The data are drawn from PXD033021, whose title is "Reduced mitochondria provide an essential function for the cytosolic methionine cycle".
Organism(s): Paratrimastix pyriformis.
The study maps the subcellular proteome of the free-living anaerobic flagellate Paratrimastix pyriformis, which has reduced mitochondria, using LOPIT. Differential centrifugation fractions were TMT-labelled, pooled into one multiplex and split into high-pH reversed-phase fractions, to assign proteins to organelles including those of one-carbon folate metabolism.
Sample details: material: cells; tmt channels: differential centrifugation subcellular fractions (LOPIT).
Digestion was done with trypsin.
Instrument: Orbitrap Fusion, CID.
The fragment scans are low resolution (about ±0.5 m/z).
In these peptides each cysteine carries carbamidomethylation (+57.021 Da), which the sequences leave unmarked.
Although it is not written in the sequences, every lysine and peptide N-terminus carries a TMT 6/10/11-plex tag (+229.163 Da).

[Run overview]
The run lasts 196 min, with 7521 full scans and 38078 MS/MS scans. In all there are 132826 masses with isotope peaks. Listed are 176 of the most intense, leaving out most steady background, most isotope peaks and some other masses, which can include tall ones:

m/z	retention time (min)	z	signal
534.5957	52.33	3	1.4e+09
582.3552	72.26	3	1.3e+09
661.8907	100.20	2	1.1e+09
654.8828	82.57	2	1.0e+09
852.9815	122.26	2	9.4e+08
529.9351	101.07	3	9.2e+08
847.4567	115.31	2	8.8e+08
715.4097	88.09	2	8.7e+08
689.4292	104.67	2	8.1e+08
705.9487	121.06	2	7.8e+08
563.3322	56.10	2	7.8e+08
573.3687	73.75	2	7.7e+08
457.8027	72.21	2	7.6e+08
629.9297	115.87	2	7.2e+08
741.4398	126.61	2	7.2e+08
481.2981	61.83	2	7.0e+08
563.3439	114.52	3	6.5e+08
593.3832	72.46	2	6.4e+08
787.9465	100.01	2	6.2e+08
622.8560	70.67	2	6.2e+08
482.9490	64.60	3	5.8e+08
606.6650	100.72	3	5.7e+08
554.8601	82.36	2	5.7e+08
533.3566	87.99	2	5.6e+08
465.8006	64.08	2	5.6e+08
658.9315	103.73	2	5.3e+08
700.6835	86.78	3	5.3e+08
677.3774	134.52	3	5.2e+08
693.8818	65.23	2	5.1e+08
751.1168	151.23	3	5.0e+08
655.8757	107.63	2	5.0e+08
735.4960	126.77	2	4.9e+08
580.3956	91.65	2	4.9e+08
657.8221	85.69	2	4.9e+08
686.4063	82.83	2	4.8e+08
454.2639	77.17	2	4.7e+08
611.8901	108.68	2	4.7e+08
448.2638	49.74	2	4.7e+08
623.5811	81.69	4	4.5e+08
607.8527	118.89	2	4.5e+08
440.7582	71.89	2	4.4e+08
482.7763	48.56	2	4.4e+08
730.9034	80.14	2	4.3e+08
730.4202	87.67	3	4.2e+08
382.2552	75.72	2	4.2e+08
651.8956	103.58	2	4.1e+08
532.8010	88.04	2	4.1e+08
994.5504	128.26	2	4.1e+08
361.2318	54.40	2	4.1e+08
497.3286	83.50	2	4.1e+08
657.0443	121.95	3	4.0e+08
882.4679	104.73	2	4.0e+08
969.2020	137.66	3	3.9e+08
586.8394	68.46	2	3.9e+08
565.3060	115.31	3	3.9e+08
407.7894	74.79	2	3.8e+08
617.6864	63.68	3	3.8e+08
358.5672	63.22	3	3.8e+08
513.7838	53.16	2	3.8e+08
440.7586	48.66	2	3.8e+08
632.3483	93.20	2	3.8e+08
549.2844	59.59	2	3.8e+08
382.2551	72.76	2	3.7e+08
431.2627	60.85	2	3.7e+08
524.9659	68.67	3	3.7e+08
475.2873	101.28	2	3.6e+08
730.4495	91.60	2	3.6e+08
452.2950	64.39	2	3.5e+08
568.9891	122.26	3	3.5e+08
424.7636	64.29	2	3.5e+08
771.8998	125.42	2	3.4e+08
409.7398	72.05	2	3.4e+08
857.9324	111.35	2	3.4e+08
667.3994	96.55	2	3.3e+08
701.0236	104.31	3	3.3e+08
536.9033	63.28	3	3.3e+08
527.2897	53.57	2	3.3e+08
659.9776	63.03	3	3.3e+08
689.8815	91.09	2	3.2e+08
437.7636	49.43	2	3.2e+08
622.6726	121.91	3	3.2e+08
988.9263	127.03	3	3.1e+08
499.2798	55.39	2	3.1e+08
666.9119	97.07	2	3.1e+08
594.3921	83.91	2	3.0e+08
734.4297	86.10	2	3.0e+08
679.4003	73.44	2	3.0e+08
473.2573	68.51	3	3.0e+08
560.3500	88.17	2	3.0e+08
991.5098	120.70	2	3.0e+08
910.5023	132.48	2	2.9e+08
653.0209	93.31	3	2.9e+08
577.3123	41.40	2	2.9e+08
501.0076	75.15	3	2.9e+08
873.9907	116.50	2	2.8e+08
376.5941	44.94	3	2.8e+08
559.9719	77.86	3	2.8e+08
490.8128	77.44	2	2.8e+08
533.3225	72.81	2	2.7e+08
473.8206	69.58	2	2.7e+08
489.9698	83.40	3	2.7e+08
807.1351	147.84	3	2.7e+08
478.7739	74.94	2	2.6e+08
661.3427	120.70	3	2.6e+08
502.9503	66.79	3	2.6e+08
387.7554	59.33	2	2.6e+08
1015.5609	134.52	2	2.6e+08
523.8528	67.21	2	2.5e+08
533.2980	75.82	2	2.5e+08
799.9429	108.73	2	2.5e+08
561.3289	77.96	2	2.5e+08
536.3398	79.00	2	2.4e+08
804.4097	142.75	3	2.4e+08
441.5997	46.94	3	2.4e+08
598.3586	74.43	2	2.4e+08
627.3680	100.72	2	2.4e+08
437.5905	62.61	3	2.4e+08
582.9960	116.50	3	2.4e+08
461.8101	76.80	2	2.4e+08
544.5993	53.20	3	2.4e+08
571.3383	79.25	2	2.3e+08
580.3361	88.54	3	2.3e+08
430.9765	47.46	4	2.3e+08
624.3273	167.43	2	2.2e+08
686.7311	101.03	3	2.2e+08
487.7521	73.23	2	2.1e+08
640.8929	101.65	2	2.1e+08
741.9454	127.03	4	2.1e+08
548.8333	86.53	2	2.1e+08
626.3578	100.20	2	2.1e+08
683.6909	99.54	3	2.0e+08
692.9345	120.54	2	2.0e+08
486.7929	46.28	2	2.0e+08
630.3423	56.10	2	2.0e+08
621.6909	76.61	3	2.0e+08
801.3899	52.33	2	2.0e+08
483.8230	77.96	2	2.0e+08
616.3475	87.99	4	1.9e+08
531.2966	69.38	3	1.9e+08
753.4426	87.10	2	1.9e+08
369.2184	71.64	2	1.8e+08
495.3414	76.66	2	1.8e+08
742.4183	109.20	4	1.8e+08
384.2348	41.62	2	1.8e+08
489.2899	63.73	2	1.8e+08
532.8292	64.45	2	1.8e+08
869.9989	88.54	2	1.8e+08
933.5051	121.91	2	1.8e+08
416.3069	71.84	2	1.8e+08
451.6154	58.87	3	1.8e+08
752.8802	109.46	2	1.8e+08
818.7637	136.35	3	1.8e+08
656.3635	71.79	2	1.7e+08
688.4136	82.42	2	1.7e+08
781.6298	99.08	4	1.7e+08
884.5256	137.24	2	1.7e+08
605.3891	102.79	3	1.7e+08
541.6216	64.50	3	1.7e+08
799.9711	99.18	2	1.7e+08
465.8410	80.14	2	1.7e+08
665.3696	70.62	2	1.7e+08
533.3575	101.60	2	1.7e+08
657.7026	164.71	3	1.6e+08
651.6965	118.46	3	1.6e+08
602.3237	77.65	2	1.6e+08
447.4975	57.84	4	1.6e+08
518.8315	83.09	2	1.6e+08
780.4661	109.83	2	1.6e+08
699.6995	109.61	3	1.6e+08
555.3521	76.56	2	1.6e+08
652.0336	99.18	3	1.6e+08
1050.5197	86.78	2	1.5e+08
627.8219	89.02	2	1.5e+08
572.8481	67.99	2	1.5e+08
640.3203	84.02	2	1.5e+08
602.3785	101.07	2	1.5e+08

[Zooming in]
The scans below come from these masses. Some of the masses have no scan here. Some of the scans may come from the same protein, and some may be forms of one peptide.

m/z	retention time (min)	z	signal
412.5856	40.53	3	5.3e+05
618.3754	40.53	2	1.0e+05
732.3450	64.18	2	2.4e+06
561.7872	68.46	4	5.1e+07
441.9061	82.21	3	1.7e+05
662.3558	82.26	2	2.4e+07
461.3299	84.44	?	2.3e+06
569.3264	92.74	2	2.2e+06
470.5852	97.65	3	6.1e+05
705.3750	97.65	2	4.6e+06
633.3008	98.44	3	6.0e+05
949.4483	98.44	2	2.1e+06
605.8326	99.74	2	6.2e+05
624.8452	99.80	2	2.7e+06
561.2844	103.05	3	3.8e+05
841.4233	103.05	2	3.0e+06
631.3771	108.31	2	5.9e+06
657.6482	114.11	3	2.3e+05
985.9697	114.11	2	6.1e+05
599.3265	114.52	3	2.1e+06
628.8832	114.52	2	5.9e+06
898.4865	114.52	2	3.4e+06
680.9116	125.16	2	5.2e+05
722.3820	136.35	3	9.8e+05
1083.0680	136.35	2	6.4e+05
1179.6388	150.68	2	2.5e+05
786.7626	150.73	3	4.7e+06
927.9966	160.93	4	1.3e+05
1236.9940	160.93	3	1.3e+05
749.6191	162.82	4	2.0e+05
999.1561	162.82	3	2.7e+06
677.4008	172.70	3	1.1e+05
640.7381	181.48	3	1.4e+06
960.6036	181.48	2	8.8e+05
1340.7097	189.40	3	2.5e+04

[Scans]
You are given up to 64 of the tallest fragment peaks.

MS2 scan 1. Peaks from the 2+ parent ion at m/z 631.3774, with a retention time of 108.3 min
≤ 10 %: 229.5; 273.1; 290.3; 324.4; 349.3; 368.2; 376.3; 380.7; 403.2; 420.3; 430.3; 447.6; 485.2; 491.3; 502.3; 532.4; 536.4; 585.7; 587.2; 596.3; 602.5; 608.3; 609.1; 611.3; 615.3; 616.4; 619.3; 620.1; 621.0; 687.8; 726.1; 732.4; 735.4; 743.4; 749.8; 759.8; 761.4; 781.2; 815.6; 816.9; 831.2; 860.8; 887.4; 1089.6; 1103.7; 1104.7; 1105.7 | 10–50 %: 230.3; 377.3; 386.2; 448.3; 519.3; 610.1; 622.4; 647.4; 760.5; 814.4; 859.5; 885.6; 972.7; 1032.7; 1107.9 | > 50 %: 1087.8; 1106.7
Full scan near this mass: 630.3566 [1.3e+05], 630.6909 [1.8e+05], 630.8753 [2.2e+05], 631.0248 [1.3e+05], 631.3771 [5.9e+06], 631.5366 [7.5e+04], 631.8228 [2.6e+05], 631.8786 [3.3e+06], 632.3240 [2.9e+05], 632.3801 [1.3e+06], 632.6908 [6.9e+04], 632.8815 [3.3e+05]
Fragment assignments:
y3: 403.2
y4: 502.3
y5: 615.3
y7: 814.4
y8: 885.6
b1: 377.3
b2: 448.3
b3: 519.3
b4: 647.4
b5: 760.5
b6: 859.5
b7: 972.7
b8: 1087.8
y2-NH3: 273.1
y3-NH3: 386.2
y4-NH3: 485.2
b2-H2O: 430.3
a1: 349.3
a2: 420.3
a3: 491.3
a4: 619.3
a5: 732.4
p-H2O²⁺: 622.4
y5 isotope: 616.4
b5 isotope: 761.4
y7 isotope: 815.6
Proposed peptide: FAAQLVLDR, probability 99%
From: Heat shock 70 kDa protein 14 (PAPYR_6858, A0ABQ8UEE5)

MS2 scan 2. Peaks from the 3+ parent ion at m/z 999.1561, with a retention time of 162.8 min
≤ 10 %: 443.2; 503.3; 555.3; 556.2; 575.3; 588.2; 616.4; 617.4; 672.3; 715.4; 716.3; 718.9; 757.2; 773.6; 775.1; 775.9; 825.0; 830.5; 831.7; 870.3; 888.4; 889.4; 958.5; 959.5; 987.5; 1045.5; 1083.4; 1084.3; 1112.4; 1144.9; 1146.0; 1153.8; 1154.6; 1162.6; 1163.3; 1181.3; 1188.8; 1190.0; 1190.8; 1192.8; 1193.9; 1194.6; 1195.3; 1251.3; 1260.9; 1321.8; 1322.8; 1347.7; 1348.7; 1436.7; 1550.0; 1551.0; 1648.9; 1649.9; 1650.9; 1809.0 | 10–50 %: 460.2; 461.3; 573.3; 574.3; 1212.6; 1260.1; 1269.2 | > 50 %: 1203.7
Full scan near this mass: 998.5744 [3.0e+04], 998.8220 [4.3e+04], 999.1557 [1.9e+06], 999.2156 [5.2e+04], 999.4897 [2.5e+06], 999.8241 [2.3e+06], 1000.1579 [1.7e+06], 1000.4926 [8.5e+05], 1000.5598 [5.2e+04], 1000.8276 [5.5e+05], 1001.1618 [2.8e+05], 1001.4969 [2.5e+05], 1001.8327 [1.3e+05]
Fragment assignments:
y4: 460.2
y5: 573.3
y7: 773.6
y12: 1347.7
b2: 503.3
b3: 616.4
b7: 958.5
b8: 1045.5
b9: 1192.8
b10: 1321.8
b11: 1436.7
b13: 1648.9
b13²⁺: 825.0
b19²⁺: 1162.6
y5-NH3: 556.2
b21-H2O²⁺ or b21-NH3²⁺: 1260.1
y4 isotope: 461.3
y5 isotope: 574.3
b3 isotope: 617.4
b7 isotope: 959.5
b10 isotope: 1322.8
y12 isotope: 1348.7
b13 isotope: 1649.9
Proposed peptide: SWIVDGASFEDLVCDQNGTVLPGMR, probability 99%
From: Elongation of fatty acids protein (PAPYR_3943, A0ABQ8UQA1)

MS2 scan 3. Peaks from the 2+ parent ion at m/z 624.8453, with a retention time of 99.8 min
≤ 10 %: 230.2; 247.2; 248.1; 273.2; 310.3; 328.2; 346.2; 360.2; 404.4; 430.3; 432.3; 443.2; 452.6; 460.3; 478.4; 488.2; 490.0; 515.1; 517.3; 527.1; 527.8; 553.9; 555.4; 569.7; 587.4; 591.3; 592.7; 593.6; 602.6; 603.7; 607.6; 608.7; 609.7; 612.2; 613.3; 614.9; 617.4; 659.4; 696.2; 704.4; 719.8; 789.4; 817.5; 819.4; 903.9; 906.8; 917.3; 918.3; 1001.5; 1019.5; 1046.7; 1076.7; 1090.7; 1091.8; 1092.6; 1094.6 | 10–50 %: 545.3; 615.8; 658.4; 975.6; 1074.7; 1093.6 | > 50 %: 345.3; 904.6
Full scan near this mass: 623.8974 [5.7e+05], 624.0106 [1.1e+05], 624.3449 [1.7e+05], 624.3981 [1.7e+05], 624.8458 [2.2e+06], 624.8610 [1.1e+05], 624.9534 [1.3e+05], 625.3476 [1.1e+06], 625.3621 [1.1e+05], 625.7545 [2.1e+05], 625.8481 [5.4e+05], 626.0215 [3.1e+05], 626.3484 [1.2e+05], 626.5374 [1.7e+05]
Fragment assignments:
y4: 460.3
y5: 591.3
y6: 704.4
y7: 817.5
y8: 904.6
b2: 432.3
b3: 545.3
b4: 658.4
b5: 789.4
b7: 975.6
b8: 1074.7
y3-NH3: 328.2
a3: 517.3
y3 or b1: 345.3
p-H2O²⁺: 615.8
b4 isotope: 659.4
Proposed peptide: DSILMDAVR, probability 99%
From: Translation initiation factor eIF2B subunit gamma (PAPYR_3727, A0ABQ8ULD3)

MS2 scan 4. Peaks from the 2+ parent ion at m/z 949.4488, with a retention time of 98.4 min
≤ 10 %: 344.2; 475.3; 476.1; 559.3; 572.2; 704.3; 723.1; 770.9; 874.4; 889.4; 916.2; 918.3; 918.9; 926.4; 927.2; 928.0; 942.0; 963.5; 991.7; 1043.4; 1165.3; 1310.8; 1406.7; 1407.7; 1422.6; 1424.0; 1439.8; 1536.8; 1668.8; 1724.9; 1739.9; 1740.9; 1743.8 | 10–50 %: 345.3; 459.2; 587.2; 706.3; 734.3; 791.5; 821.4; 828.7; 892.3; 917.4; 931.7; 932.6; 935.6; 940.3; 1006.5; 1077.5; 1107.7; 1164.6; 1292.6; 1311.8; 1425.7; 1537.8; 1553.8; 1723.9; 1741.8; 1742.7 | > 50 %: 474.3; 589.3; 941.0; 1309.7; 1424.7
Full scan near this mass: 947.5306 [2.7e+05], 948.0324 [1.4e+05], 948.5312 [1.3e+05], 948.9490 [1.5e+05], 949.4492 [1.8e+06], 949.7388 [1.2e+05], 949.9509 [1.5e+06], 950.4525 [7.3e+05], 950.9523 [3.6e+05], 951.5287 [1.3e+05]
Fragment assignments:
y3: 474.3
y4: 589.3
y5: 704.3
y6: 791.5
y7: 892.3
y8: 963.5
y9: 1077.5
y10: 1164.6
y11: 1311.8
y12: 1439.8
y13: 1553.8
b1: 345.3
b2: 459.2
b3: 587.2
b4: 734.3
b5: 821.4
b6: 935.6
b7: 1006.5
b8: 1107.7
b10: 1309.7
b11: 1424.7
b12: 1537.8
b13: 1723.9
y2-NH3: 344.2
y7-H2O: 874.4
y12-NH3: 1422.6
y13-NH3: 1536.8
b6-H2O: 917.4
b10-NH3: 1292.6
b11-H2O: 1406.7
b11-NH3: 1407.7
a3: 559.3
a4: 706.3
p-H2O²⁺: 940.3
y3 isotope: 475.3
b6-H2O isotope: 918.3
b10 isotope: 1310.8
b11 isotope: 1425.7
b13 isotope: 1724.9
Proposed peptide: DNQFSNATSDDLWR, probability 99%
From: Aminopeptidase M1-D (PAPYR_6207, A0ABQ8UFP6)

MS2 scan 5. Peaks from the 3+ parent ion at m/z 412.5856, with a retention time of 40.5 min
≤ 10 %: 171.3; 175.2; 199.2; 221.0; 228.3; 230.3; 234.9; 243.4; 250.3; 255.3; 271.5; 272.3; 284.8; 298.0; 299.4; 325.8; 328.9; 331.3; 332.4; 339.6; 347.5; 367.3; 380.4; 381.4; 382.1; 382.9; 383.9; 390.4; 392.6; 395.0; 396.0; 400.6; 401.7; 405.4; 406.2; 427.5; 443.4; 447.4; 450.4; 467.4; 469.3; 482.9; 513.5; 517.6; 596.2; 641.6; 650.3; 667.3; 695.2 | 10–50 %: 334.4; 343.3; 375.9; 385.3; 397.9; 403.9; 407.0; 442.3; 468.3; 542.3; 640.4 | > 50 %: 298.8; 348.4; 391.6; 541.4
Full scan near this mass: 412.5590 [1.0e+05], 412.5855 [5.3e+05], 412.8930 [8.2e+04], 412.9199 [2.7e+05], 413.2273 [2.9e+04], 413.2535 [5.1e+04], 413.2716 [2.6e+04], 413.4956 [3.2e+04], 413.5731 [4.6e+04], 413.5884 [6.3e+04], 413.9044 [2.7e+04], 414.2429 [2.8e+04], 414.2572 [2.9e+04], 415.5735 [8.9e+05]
Fragment assignments:
y1: 175.2
y2: 272.3
y3: 343.3
y4: 442.3
y5: 541.4
y6: 640.4
b2: 468.3
b3²⁺: 298.8
b4²⁺: 348.4
b5²⁺: 397.9
b6²⁺: 447.4
b7²⁺: 482.9
y7-H2O²⁺: 375.9
y4 isotope: 443.4
b2 isotope: 469.3
y5 isotope: 542.3
Proposed peptide: THQVVVAPR, probability 99%
From: F-box domain-containing protein (PAPYR_7012, A0ABQ8UJS4)

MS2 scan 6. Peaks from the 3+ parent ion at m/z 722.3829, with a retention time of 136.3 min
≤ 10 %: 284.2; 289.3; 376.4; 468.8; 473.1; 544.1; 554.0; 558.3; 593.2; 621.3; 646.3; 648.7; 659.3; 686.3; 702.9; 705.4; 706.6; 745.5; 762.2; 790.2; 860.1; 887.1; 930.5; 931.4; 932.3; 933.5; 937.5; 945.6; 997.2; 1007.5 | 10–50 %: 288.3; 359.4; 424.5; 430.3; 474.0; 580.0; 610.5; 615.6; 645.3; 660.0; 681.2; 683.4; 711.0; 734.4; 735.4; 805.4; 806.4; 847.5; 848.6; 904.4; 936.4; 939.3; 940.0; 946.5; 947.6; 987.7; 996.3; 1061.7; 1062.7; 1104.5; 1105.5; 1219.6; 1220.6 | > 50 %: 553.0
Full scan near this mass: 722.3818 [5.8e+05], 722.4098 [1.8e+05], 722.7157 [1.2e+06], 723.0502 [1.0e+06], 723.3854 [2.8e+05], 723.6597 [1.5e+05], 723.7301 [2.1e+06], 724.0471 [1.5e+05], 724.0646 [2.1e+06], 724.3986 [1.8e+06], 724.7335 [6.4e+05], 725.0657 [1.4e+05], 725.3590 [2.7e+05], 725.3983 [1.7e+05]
Fragment assignments:
y2: 288.3
y4: 430.3
y5: 558.3
y6: 645.3
y7: 805.4
y8: 936.4
y8²⁺: 468.8
y9: 1007.5
y10: 1104.5
y10²⁺: 553.0
y11: 1219.6
y11²⁺: 610.5
y12²⁺: 660.0
b3: 621.3
b4: 734.4
b5: 847.5
b6: 946.5
b6²⁺: 474.0
b7: 1061.7
b8²⁺: 580.0
b9²⁺: 615.6
b10²⁺: 681.2
b15²⁺: 939.3
b16²⁺: 996.3
b15-H2O²⁺: 930.5
y16²⁺ or b14²⁺: 904.4
y6 isotope: 646.3
b4 isotope: 735.4
y7 isotope: 806.4
b5 isotope: 848.6
y8 isotope: 937.5
b7 isotope: 1062.7
Proposed peptide: EVYLLVDPAMCSQAALR, probability 99%
From: Aminopeptidase M1-D (PAPYR_6207, A0ABQ8UFP6)

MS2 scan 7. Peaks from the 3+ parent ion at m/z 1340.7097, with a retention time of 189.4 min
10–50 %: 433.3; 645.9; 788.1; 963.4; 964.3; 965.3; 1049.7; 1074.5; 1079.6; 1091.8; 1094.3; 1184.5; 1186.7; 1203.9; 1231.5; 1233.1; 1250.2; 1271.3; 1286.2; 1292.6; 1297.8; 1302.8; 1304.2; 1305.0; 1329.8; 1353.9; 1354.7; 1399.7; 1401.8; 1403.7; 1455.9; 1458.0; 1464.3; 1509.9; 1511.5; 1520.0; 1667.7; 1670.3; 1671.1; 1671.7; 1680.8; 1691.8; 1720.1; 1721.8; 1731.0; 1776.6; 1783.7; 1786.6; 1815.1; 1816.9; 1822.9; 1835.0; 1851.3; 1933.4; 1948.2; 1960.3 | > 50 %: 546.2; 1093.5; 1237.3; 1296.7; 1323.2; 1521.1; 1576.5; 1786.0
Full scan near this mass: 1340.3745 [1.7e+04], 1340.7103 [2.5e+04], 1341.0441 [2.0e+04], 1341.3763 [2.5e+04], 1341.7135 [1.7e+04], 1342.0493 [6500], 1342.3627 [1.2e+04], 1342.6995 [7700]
Fragment assignments: nothing assigned
Proposed peptide: unassigned

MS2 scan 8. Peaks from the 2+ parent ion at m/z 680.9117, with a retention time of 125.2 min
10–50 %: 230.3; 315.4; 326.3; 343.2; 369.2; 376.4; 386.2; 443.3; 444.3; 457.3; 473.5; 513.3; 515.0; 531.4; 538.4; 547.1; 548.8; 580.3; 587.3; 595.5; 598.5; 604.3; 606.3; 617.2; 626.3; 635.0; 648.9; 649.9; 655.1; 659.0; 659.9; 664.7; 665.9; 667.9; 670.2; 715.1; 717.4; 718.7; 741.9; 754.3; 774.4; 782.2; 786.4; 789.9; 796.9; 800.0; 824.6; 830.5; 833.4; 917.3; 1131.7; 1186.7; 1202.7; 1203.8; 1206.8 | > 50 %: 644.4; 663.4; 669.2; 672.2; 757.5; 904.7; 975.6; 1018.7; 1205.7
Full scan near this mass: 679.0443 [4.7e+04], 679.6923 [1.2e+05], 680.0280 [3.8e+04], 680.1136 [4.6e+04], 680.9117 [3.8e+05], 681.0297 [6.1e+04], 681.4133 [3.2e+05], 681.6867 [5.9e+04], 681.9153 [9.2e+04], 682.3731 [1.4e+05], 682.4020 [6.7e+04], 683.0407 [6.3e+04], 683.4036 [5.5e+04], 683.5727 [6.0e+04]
Fragment assignments:
y4: 386.2
y5: 457.3
y6: 604.3
y7: 717.4
y8: 830.5
y10: 1018.7
b1: 343.2
b2: 444.3
b3: 531.4
b4: 644.4
b5: 757.5
b6: 904.7
b7: 975.6
b10: 1186.7
y4-NH3: 369.2
y6-NH3: 587.3
b3-H2O: 513.3
p-H2O²⁺: 672.2
Proposed peptide: LTSLIFAPGGR, probability 99%
From: F-box domain-containing protein (PAPYR_1705, A0ABQ8UVL5)

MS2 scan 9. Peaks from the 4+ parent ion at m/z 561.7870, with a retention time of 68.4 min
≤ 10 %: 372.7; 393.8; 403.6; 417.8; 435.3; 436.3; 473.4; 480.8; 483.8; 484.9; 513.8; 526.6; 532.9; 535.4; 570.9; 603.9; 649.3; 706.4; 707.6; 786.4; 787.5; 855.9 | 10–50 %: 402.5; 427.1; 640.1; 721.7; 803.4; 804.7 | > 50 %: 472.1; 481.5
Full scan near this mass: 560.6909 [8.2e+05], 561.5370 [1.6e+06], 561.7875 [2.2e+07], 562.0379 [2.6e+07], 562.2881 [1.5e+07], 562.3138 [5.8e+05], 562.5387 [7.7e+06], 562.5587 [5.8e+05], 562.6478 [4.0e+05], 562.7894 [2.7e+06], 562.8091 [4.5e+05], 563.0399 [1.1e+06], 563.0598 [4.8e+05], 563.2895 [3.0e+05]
Fragment assignments: nothing assigned
Proposed peptide: unassigned

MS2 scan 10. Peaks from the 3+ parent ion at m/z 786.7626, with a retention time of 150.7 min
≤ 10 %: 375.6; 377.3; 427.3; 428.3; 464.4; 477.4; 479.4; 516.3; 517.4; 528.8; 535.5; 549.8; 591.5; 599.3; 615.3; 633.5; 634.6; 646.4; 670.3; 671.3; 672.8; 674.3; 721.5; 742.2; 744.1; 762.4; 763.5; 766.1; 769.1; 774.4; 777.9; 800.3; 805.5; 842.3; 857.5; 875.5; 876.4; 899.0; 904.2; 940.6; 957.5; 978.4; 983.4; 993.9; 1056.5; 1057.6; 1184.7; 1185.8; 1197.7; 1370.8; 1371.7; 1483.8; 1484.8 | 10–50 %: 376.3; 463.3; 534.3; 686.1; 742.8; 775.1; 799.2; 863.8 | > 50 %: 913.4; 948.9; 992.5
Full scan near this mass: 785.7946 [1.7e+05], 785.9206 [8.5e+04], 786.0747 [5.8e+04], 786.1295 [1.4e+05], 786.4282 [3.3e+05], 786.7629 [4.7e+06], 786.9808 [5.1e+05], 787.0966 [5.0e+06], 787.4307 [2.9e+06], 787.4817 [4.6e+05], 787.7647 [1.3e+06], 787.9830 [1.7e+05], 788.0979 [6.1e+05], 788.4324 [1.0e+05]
Fragment assignments:
y1: 376.3
y2: 463.3
y3: 534.3
y4: 633.5
y5: 762.4
y6: 875.5
b5: 674.3
b9: 1056.5
b9²⁺: 528.8
b10: 1184.7
b11²⁺: 686.1
b12²⁺: 742.8
b13²⁺: 799.2
b14²⁺: 863.8
b15²⁺: 913.4
b16²⁺: 948.9
b17²⁺: 992.5
y3-H2O: 516.3
b3-H2O: 427.3
y1 isotope: 377.3
b3-H2O isotope: 428.3
y2 isotope: 464.4
y3-H2O isotope: 517.4
y3 isotope: 535.5
y4 isotope: 634.6
y5 isotope: 763.5
y6 isotope: 876.4
b9 isotope: 1057.6
b10 isotope: 1185.8
Proposed peptide: ASGDNPADVQWLLEVASK, probability 99%
From: NEDD8-activating enzyme E1 catalytic subunit (PAPYR_10570, A0ABQ8U9H5)

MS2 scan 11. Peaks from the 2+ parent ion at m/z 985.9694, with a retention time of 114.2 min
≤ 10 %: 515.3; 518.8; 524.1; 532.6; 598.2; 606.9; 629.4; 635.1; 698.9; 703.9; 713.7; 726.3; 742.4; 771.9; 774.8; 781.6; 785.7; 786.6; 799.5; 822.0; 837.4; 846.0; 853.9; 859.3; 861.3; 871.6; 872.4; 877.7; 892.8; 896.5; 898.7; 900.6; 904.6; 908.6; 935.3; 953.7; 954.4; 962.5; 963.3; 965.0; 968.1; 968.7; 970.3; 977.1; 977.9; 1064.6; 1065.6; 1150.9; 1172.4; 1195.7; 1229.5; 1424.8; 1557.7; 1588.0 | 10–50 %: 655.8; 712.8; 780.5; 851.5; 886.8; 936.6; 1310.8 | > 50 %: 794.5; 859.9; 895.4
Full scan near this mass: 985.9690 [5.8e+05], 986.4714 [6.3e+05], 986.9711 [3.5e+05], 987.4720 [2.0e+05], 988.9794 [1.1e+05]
Fragment assignments:
y9: 1172.4
y10: 1229.5
y13: 1557.7
b3: 515.3
b4: 629.4
b5: 742.4
b6: 799.5
b7: 936.6
b8: 1064.6
b9: 1195.7
b10: 1310.8
b10²⁺: 655.8
b11: 1424.8
b11²⁺: 712.8
b12²⁺: 794.5
b13²⁺: 859.9
b14²⁺: 895.4
p-H2O²⁺: 977.1
b8 isotope: 1065.6
Proposed peptide: LATNLGHQMDNYMAY, probability 99%
From: NEDD8-activating enzyme E1 catalytic subunit (PAPYR_10570, A0ABQ8U9H5)

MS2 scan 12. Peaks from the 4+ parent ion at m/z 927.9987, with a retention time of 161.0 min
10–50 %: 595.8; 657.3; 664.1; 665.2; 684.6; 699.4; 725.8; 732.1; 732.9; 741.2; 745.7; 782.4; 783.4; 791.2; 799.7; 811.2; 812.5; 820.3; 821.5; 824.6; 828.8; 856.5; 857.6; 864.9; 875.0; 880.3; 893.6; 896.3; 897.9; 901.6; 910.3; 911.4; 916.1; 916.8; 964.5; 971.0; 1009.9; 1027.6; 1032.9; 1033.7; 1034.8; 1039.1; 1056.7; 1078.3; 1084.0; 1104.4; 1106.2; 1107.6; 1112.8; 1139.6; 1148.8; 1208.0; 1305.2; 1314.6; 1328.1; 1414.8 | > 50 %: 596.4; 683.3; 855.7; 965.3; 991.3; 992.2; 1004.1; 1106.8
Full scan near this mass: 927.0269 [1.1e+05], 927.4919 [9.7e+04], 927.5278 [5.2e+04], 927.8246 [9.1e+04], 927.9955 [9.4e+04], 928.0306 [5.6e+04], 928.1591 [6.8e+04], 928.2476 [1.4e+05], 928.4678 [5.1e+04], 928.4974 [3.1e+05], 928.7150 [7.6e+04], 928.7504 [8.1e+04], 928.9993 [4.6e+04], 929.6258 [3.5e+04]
Fragment assignments:
y6: 596.4
y7: 683.3
y8: 782.4
y14: 1414.8
y24²⁺: 1106.2
y28²⁺: 1328.1
b18²⁺: 992.2
b21²⁺: 1112.8
y10-H2O: 964.5
Proposed peptide: ILSGNEPDLQTTGTAPSAGALAPSFTSLVSPLGGPR, probability 90%
From: Aminotransferase class V-fold PLP-dependent enzyme (PAPYR_5972, A0ABQ8UNI3)

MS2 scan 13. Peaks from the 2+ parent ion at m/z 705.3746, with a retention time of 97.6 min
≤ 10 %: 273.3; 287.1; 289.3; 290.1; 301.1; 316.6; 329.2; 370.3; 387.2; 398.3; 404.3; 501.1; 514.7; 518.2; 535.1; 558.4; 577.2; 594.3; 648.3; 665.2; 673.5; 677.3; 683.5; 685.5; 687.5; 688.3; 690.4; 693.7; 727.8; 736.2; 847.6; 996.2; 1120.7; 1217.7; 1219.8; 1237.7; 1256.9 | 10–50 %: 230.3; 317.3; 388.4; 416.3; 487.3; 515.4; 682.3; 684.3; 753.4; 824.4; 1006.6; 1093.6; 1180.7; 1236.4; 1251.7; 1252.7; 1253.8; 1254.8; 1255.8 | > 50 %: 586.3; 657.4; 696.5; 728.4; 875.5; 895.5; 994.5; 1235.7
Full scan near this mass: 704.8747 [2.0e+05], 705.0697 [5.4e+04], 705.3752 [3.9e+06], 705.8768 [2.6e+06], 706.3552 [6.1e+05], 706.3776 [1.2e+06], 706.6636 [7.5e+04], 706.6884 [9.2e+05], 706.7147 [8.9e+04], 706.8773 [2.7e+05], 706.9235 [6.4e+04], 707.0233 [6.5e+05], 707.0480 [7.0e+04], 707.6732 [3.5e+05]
Fragment assignments:
y3: 404.3
y4: 535.1
y5: 682.3
y6: 753.4
y7: 824.4
y8: 895.5
y9: 994.5
y10: 1093.6
b1: 317.3
b2: 416.3
b3: 515.4
b4: 586.3
b5: 657.4
b6: 728.4
b7: 875.5
b8: 1006.6
b9: 1120.7
b10: 1235.7
y3-NH3: 387.2
y4-NH3: 518.2
y5-NH3: 665.2
b2-H2O: 398.3
b10-H2O: 1217.7
a1: 289.3
a2: 388.4
a3: 487.3
a4: 558.4
a7: 847.6
p-H2O²⁺: 696.5
Proposed peptide: SVVAAAFMNDR, probability 99%
From: NEDD8-activating enzyme E1 catalytic subunit (PAPYR_10570, A0ABQ8U9H5)

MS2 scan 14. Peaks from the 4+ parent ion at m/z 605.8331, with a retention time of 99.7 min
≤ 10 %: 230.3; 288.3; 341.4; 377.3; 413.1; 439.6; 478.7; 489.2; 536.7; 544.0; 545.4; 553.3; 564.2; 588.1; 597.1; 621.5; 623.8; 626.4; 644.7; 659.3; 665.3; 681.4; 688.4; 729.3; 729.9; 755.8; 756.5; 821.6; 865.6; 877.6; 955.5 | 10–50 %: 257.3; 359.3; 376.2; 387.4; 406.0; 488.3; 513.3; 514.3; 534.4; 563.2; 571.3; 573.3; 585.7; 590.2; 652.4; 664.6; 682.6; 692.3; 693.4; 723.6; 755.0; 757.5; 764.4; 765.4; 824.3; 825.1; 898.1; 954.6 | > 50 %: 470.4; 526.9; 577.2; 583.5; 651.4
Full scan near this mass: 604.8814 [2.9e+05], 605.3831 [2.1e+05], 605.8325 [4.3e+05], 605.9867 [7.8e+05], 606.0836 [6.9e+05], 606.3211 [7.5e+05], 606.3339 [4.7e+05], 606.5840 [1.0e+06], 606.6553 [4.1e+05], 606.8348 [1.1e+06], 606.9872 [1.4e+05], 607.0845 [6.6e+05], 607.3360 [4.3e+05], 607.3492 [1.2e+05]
Fragment assignments:
y1: 376.2
y2: 513.3
y2²⁺: 257.3
y3: 626.4
y4²⁺: 387.4
y7²⁺: 659.3
y8²⁺: 723.6
y11³⁺: 577.2
b3: 563.2
b4: 692.3
b7²⁺: 488.3
b9²⁺: 588.1
b11²⁺: 824.3
b12²⁺: 898.1
b13²⁺: 954.6
y4-NH3: 756.5
b1 or y1-NH3: 359.3
y1 isotope: 377.3
y2 isotope: 514.3
b3 isotope: 564.2
b4 isotope: 693.4
Proposed peptide: EGFEPGEEAKDFLHK, probability 95%
From: NEDD8-activating enzyme E1 catalytic subunit (PAPYR_10570, A0ABQ8U9H5)

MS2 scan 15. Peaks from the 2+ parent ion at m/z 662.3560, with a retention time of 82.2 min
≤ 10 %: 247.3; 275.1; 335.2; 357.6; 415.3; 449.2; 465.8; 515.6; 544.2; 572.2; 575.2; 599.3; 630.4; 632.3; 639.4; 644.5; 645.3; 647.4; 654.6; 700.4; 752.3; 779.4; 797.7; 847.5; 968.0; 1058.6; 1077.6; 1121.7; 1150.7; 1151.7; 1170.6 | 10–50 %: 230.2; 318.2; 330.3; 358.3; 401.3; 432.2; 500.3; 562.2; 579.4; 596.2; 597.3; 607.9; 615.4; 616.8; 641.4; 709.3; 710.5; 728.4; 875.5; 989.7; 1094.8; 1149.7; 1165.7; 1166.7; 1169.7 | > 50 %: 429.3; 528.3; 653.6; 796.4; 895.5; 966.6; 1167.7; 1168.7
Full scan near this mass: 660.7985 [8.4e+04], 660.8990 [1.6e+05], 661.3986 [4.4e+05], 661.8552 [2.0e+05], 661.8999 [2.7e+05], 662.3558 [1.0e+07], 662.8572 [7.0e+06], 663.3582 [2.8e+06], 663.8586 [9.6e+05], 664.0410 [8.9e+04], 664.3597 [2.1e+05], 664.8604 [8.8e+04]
Fragment assignments:
y2: 335.2
y3: 449.2
y4: 596.2
y5: 709.3
y6: 796.4
y7: 895.5
y8: 966.6
b1: 358.3
b2: 429.3
b3: 528.3
b4: 615.4
b5: 728.4
b6: 875.5
b7: 989.7
b8: 1149.7
y2-NH3: 318.2
y3-NH3: 432.2
y6-NH3: 779.4
b5-H2O: 710.5
a1: 330.3
a2: 401.3
a3: 500.3
a5: 700.4
a6: 847.5
a8: 1121.7
p-H2O²⁺: 653.6
b8 isotope: 1150.7
Proposed peptide: QAVSIFNCR, probability 99%
From: Adenylyl cyclase-associated protein (PAPYR_7821, A0ABQ8UH99)

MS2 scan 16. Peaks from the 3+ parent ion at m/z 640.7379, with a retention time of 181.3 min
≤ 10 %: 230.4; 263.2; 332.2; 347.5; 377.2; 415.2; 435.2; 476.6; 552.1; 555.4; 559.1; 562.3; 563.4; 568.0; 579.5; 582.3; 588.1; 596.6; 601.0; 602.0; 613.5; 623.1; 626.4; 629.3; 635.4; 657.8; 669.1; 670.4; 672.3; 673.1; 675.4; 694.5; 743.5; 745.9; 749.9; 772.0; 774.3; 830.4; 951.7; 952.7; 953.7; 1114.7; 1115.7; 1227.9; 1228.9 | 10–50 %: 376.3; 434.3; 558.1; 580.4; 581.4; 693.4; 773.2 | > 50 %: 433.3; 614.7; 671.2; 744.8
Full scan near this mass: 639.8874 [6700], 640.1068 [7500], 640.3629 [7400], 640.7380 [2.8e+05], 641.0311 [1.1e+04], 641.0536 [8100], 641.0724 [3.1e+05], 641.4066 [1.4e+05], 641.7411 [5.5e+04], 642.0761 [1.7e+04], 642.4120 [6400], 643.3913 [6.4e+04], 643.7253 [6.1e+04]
Fragment assignments:
y1: 376.3
y2: 433.3
y3: 580.4
y4: 693.4
b4: 626.4
b7: 951.7
b8: 1114.7
b8²⁺: 558.1
b9²⁺: 614.7
b10²⁺: 671.2
b11²⁺: 744.8
b12²⁺: 773.2
y2-H2O: 415.2
y1 isotope: 377.2
y2 isotope: 434.3
y3 isotope: 581.4
b7 isotope: 952.7
b8 isotope: 1115.7
Proposed peptide: LVIAPLDYIIFGK, probability 99%
From: TLC domain-containing protein (PAPYR_2632, A0ABQ8UPS5)

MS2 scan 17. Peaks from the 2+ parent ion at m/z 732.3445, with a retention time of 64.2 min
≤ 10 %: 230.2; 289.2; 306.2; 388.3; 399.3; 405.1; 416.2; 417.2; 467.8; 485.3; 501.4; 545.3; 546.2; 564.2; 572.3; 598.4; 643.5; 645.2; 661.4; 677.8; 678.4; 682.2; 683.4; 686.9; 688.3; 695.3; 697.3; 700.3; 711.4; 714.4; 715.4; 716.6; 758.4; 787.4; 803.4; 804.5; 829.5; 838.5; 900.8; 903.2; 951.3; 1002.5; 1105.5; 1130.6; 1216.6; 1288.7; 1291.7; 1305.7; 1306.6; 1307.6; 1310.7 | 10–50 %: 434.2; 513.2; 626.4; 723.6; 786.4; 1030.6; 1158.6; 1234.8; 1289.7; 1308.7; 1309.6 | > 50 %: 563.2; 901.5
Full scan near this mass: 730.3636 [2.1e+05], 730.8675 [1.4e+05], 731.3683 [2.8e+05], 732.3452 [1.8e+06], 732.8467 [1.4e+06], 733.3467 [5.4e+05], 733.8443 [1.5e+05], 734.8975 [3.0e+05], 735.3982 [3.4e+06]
Fragment assignments:
y2: 306.2
y3: 434.2
y4: 563.2
y5: 678.4
b5: 786.4
b6: 901.5
b7: 1030.6
b8: 1158.6
b9: 1289.7
y3-NH3: 417.2
y4-H2O: 545.3
a3: 501.4
a4: 572.3
a5: 758.4
a7: 1002.5
p-H2O²⁺: 723.6
y4 isotope: 564.2
b5 isotope: 787.4
Proposed peptide: SDPAWN[Deamidated]EQMR, probability 98%
From: Aminotransferase class V-fold PLP-dependent enzyme (PAPYR_5972, A0ABQ8UNI3)

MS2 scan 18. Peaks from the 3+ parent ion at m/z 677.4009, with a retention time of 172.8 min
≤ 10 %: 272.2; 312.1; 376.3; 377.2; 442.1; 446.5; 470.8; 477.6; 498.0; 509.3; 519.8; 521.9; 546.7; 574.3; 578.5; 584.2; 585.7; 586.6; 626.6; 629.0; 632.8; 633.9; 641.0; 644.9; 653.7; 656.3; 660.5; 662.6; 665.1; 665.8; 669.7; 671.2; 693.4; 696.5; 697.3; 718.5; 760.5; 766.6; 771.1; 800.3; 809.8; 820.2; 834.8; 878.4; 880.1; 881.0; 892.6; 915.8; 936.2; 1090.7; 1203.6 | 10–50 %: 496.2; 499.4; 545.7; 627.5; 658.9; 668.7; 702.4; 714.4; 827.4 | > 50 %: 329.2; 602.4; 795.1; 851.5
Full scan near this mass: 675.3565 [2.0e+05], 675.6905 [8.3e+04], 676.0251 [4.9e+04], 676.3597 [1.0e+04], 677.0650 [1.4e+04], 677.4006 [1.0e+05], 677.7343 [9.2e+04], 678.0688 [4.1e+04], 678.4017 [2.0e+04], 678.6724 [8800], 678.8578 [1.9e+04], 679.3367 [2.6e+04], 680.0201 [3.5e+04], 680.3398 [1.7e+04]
Fragment assignments:
y2: 272.2
y3: 329.2
y5: 499.4
y6: 627.5
y7: 714.4
y8: 827.4
y9²⁺: 470.8
b6: 892.6
b8: 1090.7
b8²⁺: 545.7
b9²⁺: 602.4
b10²⁺: 658.9
b11²⁺: 702.4
b12²⁺: 766.6
b13²⁺: 795.1
b14²⁺: 851.5
b15²⁺: 880.1
y7-H2O: 696.5
Proposed peptide: ITSDFVVVILSQGIGPR, probability 99%
From: Translation initiation factor eIF2B subunit gamma (PAPYR_3727, A0ABQ8ULD3)

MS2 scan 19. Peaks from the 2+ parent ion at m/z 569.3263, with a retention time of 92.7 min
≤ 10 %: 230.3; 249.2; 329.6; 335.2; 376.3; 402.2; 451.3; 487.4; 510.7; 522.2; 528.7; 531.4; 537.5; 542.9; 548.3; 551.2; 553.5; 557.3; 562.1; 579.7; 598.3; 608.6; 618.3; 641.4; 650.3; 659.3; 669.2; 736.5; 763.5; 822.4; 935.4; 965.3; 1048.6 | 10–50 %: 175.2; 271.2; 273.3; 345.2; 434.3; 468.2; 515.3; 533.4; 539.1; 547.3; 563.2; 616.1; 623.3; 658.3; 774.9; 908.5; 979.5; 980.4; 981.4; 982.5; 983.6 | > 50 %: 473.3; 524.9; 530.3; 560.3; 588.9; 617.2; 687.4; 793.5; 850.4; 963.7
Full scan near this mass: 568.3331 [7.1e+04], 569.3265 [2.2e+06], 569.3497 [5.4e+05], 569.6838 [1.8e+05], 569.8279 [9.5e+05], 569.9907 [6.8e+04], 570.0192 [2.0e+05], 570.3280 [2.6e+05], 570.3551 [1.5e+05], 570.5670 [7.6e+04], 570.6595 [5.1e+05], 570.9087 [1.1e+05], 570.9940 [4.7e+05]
Fragment assignments:
y1: 175.2
y3: 451.3
y4: 522.2
y5: 623.3
y6: 736.5
y7: 793.5
b1: 345.2
b2: 402.2
b3: 515.3
b5: 687.4
b6: 850.4
b7: 963.7
y2-NH3: 271.2
y3-NH3: 434.3
b4-H2O: 598.3
a3: 487.4
a6: 822.4
p-H2O²⁺: 560.3
Proposed peptide: DGLTAYLR, probability 99%
From: Aminopeptidase M1-D (PAPYR_6207, A0ABQ8UFP6)

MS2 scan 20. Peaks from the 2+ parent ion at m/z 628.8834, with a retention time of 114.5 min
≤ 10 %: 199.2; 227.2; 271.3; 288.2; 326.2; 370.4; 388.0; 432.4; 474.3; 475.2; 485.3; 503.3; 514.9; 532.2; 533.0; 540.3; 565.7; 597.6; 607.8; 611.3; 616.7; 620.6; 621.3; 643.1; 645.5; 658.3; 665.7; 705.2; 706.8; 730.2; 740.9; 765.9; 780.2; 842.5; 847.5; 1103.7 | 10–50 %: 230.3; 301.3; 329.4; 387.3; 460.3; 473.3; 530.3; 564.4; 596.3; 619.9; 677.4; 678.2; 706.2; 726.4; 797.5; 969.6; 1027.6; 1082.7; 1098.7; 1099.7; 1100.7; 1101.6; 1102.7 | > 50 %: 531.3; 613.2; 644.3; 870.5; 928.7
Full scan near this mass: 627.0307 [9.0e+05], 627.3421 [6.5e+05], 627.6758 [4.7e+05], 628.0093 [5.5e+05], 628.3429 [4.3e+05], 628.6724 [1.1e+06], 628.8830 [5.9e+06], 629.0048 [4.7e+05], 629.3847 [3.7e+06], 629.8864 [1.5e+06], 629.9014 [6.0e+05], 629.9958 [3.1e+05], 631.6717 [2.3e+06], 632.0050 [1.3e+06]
Fragment assignments:
y2: 288.2
y3: 387.3
y5: 613.2
y6: 726.4
y7: 797.5
y8: 928.7
b1: 329.4
b2: 460.3
b3: 531.3
b4: 644.3
b6: 870.5
b7: 969.6
b8: 1082.7
y2-NH3: 271.3
y3-NH3: 370.4
y5-NH3: 596.3
a1: 301.3
a2: 432.4
a3: 503.3
a6: 842.5
p-H2O²⁺: 619.9
b3 isotope: 532.2
b4 isotope: 645.5
Proposed peptide: VMALPEVIR, probability 99%
From: Aminopeptidase M1-D (PAPYR_6207, A0ABQ8UFP6)

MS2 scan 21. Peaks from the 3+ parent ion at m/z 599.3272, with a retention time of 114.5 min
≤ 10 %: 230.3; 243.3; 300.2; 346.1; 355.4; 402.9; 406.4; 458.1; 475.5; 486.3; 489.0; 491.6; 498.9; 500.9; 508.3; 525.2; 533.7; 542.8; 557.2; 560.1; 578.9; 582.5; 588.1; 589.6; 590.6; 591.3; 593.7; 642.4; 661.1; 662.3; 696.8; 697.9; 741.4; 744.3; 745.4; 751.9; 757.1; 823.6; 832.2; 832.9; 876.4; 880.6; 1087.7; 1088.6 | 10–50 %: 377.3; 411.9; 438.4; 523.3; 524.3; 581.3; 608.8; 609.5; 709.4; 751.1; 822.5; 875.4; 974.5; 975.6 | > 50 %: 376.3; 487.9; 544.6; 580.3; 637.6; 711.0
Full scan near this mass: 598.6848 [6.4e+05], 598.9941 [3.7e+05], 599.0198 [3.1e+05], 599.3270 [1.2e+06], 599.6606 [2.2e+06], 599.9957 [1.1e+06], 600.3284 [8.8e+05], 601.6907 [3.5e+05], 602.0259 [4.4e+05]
Fragment assignments:
y1: 376.3
y2: 523.3
y3: 580.3
y4: 709.4
y5: 822.5
y5²⁺: 411.9
b5: 744.3
b6: 875.4
b6²⁺: 438.4
b7: 974.5
b7²⁺: 487.9
b8: 1087.7
b8²⁺: 544.6
b9²⁺: 608.8
b10²⁺: 637.6
b11²⁺: 711.0
y1 isotope: 377.3
y2 isotope: 524.3
y3 isotope: 581.3
b5 isotope: 745.4
y5 isotope: 823.6
b6 isotope: 876.4
b7 isotope: 975.6
b8 isotope: 1088.6
Proposed peptide: VEGDNMVIEGFK, probability 99%
From: Heat shock 70 kDa protein 14 (PAPYR_6858, A0ABQ8UEE5)

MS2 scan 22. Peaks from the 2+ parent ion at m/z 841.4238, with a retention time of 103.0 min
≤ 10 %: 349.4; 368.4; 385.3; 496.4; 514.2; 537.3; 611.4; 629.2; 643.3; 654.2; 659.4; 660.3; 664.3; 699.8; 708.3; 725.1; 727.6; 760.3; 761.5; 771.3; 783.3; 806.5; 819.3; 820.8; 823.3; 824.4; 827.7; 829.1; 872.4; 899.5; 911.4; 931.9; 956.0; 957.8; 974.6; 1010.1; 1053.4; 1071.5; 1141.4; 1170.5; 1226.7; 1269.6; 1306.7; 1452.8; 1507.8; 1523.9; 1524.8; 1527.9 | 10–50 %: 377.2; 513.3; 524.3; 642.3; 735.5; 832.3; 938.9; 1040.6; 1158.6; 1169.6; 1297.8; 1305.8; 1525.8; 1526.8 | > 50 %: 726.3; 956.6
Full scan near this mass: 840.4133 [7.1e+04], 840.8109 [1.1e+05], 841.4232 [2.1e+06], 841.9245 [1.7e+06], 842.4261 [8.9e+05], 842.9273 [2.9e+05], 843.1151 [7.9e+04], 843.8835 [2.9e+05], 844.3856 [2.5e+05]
Fragment assignments:
y3: 385.3
y5: 513.3
y6: 642.3
y7: 771.3
y9: 899.5
y10: 956.6
y11: 1071.5
y12: 1158.6
y13: 1305.8
b1: 377.2
b2: 524.3
b3: 611.4
b4: 726.3
b5: 783.3
b7: 911.4
b8: 1040.6
b9: 1169.6
b10: 1226.7
b11: 1297.8
b13: 1507.8
y3-NH3: 368.4
y8-H2O: 824.4
y11-H2O: 1053.4
b4-H2O: 708.3
a1: 349.4
a11: 1269.6
p-H2O²⁺: 832.3
y5 isotope: 514.2
y6 isotope: 643.3
b9 isotope: 1170.5
y13 isotope: 1306.7
Proposed peptide: FFSDGGAEEGAPLR, probability 99%
From: Aminopeptidase M1-D (PAPYR_6207, A0ABQ8UFP6)

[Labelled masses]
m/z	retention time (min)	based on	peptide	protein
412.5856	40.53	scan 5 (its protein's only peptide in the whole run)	THQVVVAPR	F-box domain-containing protein (A0ABQ8UJS4) (rests on one peptide)
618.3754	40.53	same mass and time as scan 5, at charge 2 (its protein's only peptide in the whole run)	THQVVVAPR	F-box domain-containing protein (A0ABQ8UJS4) (rests on one peptide)
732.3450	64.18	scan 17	SDPAWN[Deamidated]EQMR	Aminotransferase class V-fold PLP-dependent enzyme (A0ABQ8UNI3)
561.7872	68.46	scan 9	no label	-
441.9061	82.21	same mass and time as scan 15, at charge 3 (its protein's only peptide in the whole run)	QAVSIFNCR	Adenylyl cyclase-associated protein (A0ABQ8UH99) (rests on one peptide)
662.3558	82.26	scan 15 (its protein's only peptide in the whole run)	QAVSIFNCR	Adenylyl cyclase-associated protein (A0ABQ8UH99) (rests on one peptide)
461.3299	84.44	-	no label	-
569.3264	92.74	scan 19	DGLTAYLR	Aminopeptidase M1-D (A0ABQ8UFP6)
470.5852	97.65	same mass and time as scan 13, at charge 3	SVVAAAFMNDR	NEDD8-activating enzyme E1 catalytic subunit (A0ABQ8U9H5)
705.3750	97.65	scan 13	SVVAAAFMNDR	NEDD8-activating enzyme E1 catalytic subunit (A0ABQ8U9H5)
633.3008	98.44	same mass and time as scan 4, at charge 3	DNQFSNATSDDLWR	Aminopeptidase M1-D (A0ABQ8UFP6)
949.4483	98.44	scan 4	DNQFSNATSDDLWR	Aminopeptidase M1-D (A0ABQ8UFP6)
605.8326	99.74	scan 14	EGFEPGEEAKDFLHK	NEDD8-activating enzyme E1 catalytic subunit (A0ABQ8U9H5)
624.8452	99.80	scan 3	DSILMDAVR	Translation initiation factor eIF2B subunit gamma (A0ABQ8ULD3)
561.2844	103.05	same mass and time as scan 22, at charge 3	FFSDGGAEEGAPLR	Aminopeptidase M1-D (A0ABQ8UFP6)
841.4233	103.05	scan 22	FFSDGGAEEGAPLR	Aminopeptidase M1-D (A0ABQ8UFP6)
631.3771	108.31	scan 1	FAAQLVLDR	Heat shock 70 kDa protein 14 (A0ABQ8UEE5)
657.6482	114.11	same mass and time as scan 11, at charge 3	LATNLGHQMDNYMAY	NEDD8-activating enzyme E1 catalytic subunit (A0ABQ8U9H5)
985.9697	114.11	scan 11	LATNLGHQMDNYMAY	NEDD8-activating enzyme E1 catalytic subunit (A0ABQ8U9H5)
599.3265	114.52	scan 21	VEGDNMVIEGFK	Heat shock 70 kDa protein 14 (A0ABQ8UEE5)
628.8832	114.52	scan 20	VMALPEVIR	Aminopeptidase M1-D (A0ABQ8UFP6)
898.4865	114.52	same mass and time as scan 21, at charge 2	VEGDNMVIEGFK	Heat shock 70 kDa protein 14 (A0ABQ8UEE5)
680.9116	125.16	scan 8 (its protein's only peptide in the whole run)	LTSLIFAPGGR	F-box domain-containing protein (A0ABQ8UVL5) (rests on one peptide)
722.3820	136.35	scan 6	EVYLLVDPAMCSQAALR	Aminopeptidase M1-D (A0ABQ8UFP6)
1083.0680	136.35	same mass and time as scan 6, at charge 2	EVYLLVDPAMCSQAALR	Aminopeptidase M1-D (A0ABQ8UFP6)
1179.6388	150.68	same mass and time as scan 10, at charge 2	ASGDNPADVQWLLEVASK	NEDD8-activating enzyme E1 catalytic subunit (A0ABQ8U9H5)
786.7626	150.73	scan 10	ASGDNPADVQWLLEVASK	NEDD8-activating enzyme E1 catalytic subunit (A0ABQ8U9H5)
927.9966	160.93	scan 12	ILSGNEPDLQTTGTAPSAGALAPSFTSLVSPLGGPR	Aminotransferase class V-fold PLP-dependent enzyme (A0ABQ8UNI3)
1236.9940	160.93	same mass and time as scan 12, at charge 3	ILSGNEPDLQTTGTAPSAGALAPSFTSLVSPLGGPR	Aminotransferase class V-fold PLP-dependent enzyme (A0ABQ8UNI3)
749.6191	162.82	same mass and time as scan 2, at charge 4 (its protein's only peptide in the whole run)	SWIVDGASFEDLVCDQNGTVLPGMR	Elongation of fatty acids protein (A0ABQ8UQA1) (rests on one peptide)
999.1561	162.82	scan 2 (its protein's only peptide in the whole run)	SWIVDGASFEDLVCDQNGTVLPGMR	Elongation of fatty acids protein (A0ABQ8UQA1) (rests on one peptide)
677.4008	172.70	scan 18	ITSDFVVVILSQGIGPR	Translation initiation factor eIF2B subunit gamma (A0ABQ8ULD3)
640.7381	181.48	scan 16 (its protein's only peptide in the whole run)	LVIAPLDYIIFGK	TLC domain-containing protein (A0ABQ8UPS5) (rests on one peptide)
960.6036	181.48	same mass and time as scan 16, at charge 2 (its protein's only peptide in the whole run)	LVIAPLDYIIFGK	TLC domain-containing protein (A0ABQ8UPS5) (rests on one peptide)
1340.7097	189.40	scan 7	no label	-

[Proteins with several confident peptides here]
- Scans 1 and 21: 2 peptides of Heat shock 70 kDa protein 14 (PAPYR_6858, A0ABQ8UEE5). These scans cover residues 444-452 and 1156-1167 of its 1232 residues.
- Scans 3 and 18: 2 peptides of Translation initiation factor eIF2B subunit gamma (PAPYR_3727, A0ABQ8ULD3). These scans cover residues 15-31 and 596-604 of its 669 residues.
- Scans 4, 6, 19, 20 and 22: 5 peptides of Aminopeptidase M1-D (PAPYR_6207, A0ABQ8UFP6). These scans cover residues 339-355, 450-471, 516-529 and 972-980 of its 1061 residues.
- Scans 10, 11, 13 and 14: 4 peptides of NEDD8-activating enzyme E1 catalytic subunit (PAPYR_10570, A0ABQ8U9H5). These scans cover residues 29-43, 99-109, 238-255 and 299-313 of its 426 residues.
- Scans 12 and 17: 2 peptides of Aminotransferase class V-fold PLP-dependent enzyme (PAPYR_5972, A0ABQ8UNI3). These scans cover residues 434-469 and 595-604 of its 754 residues.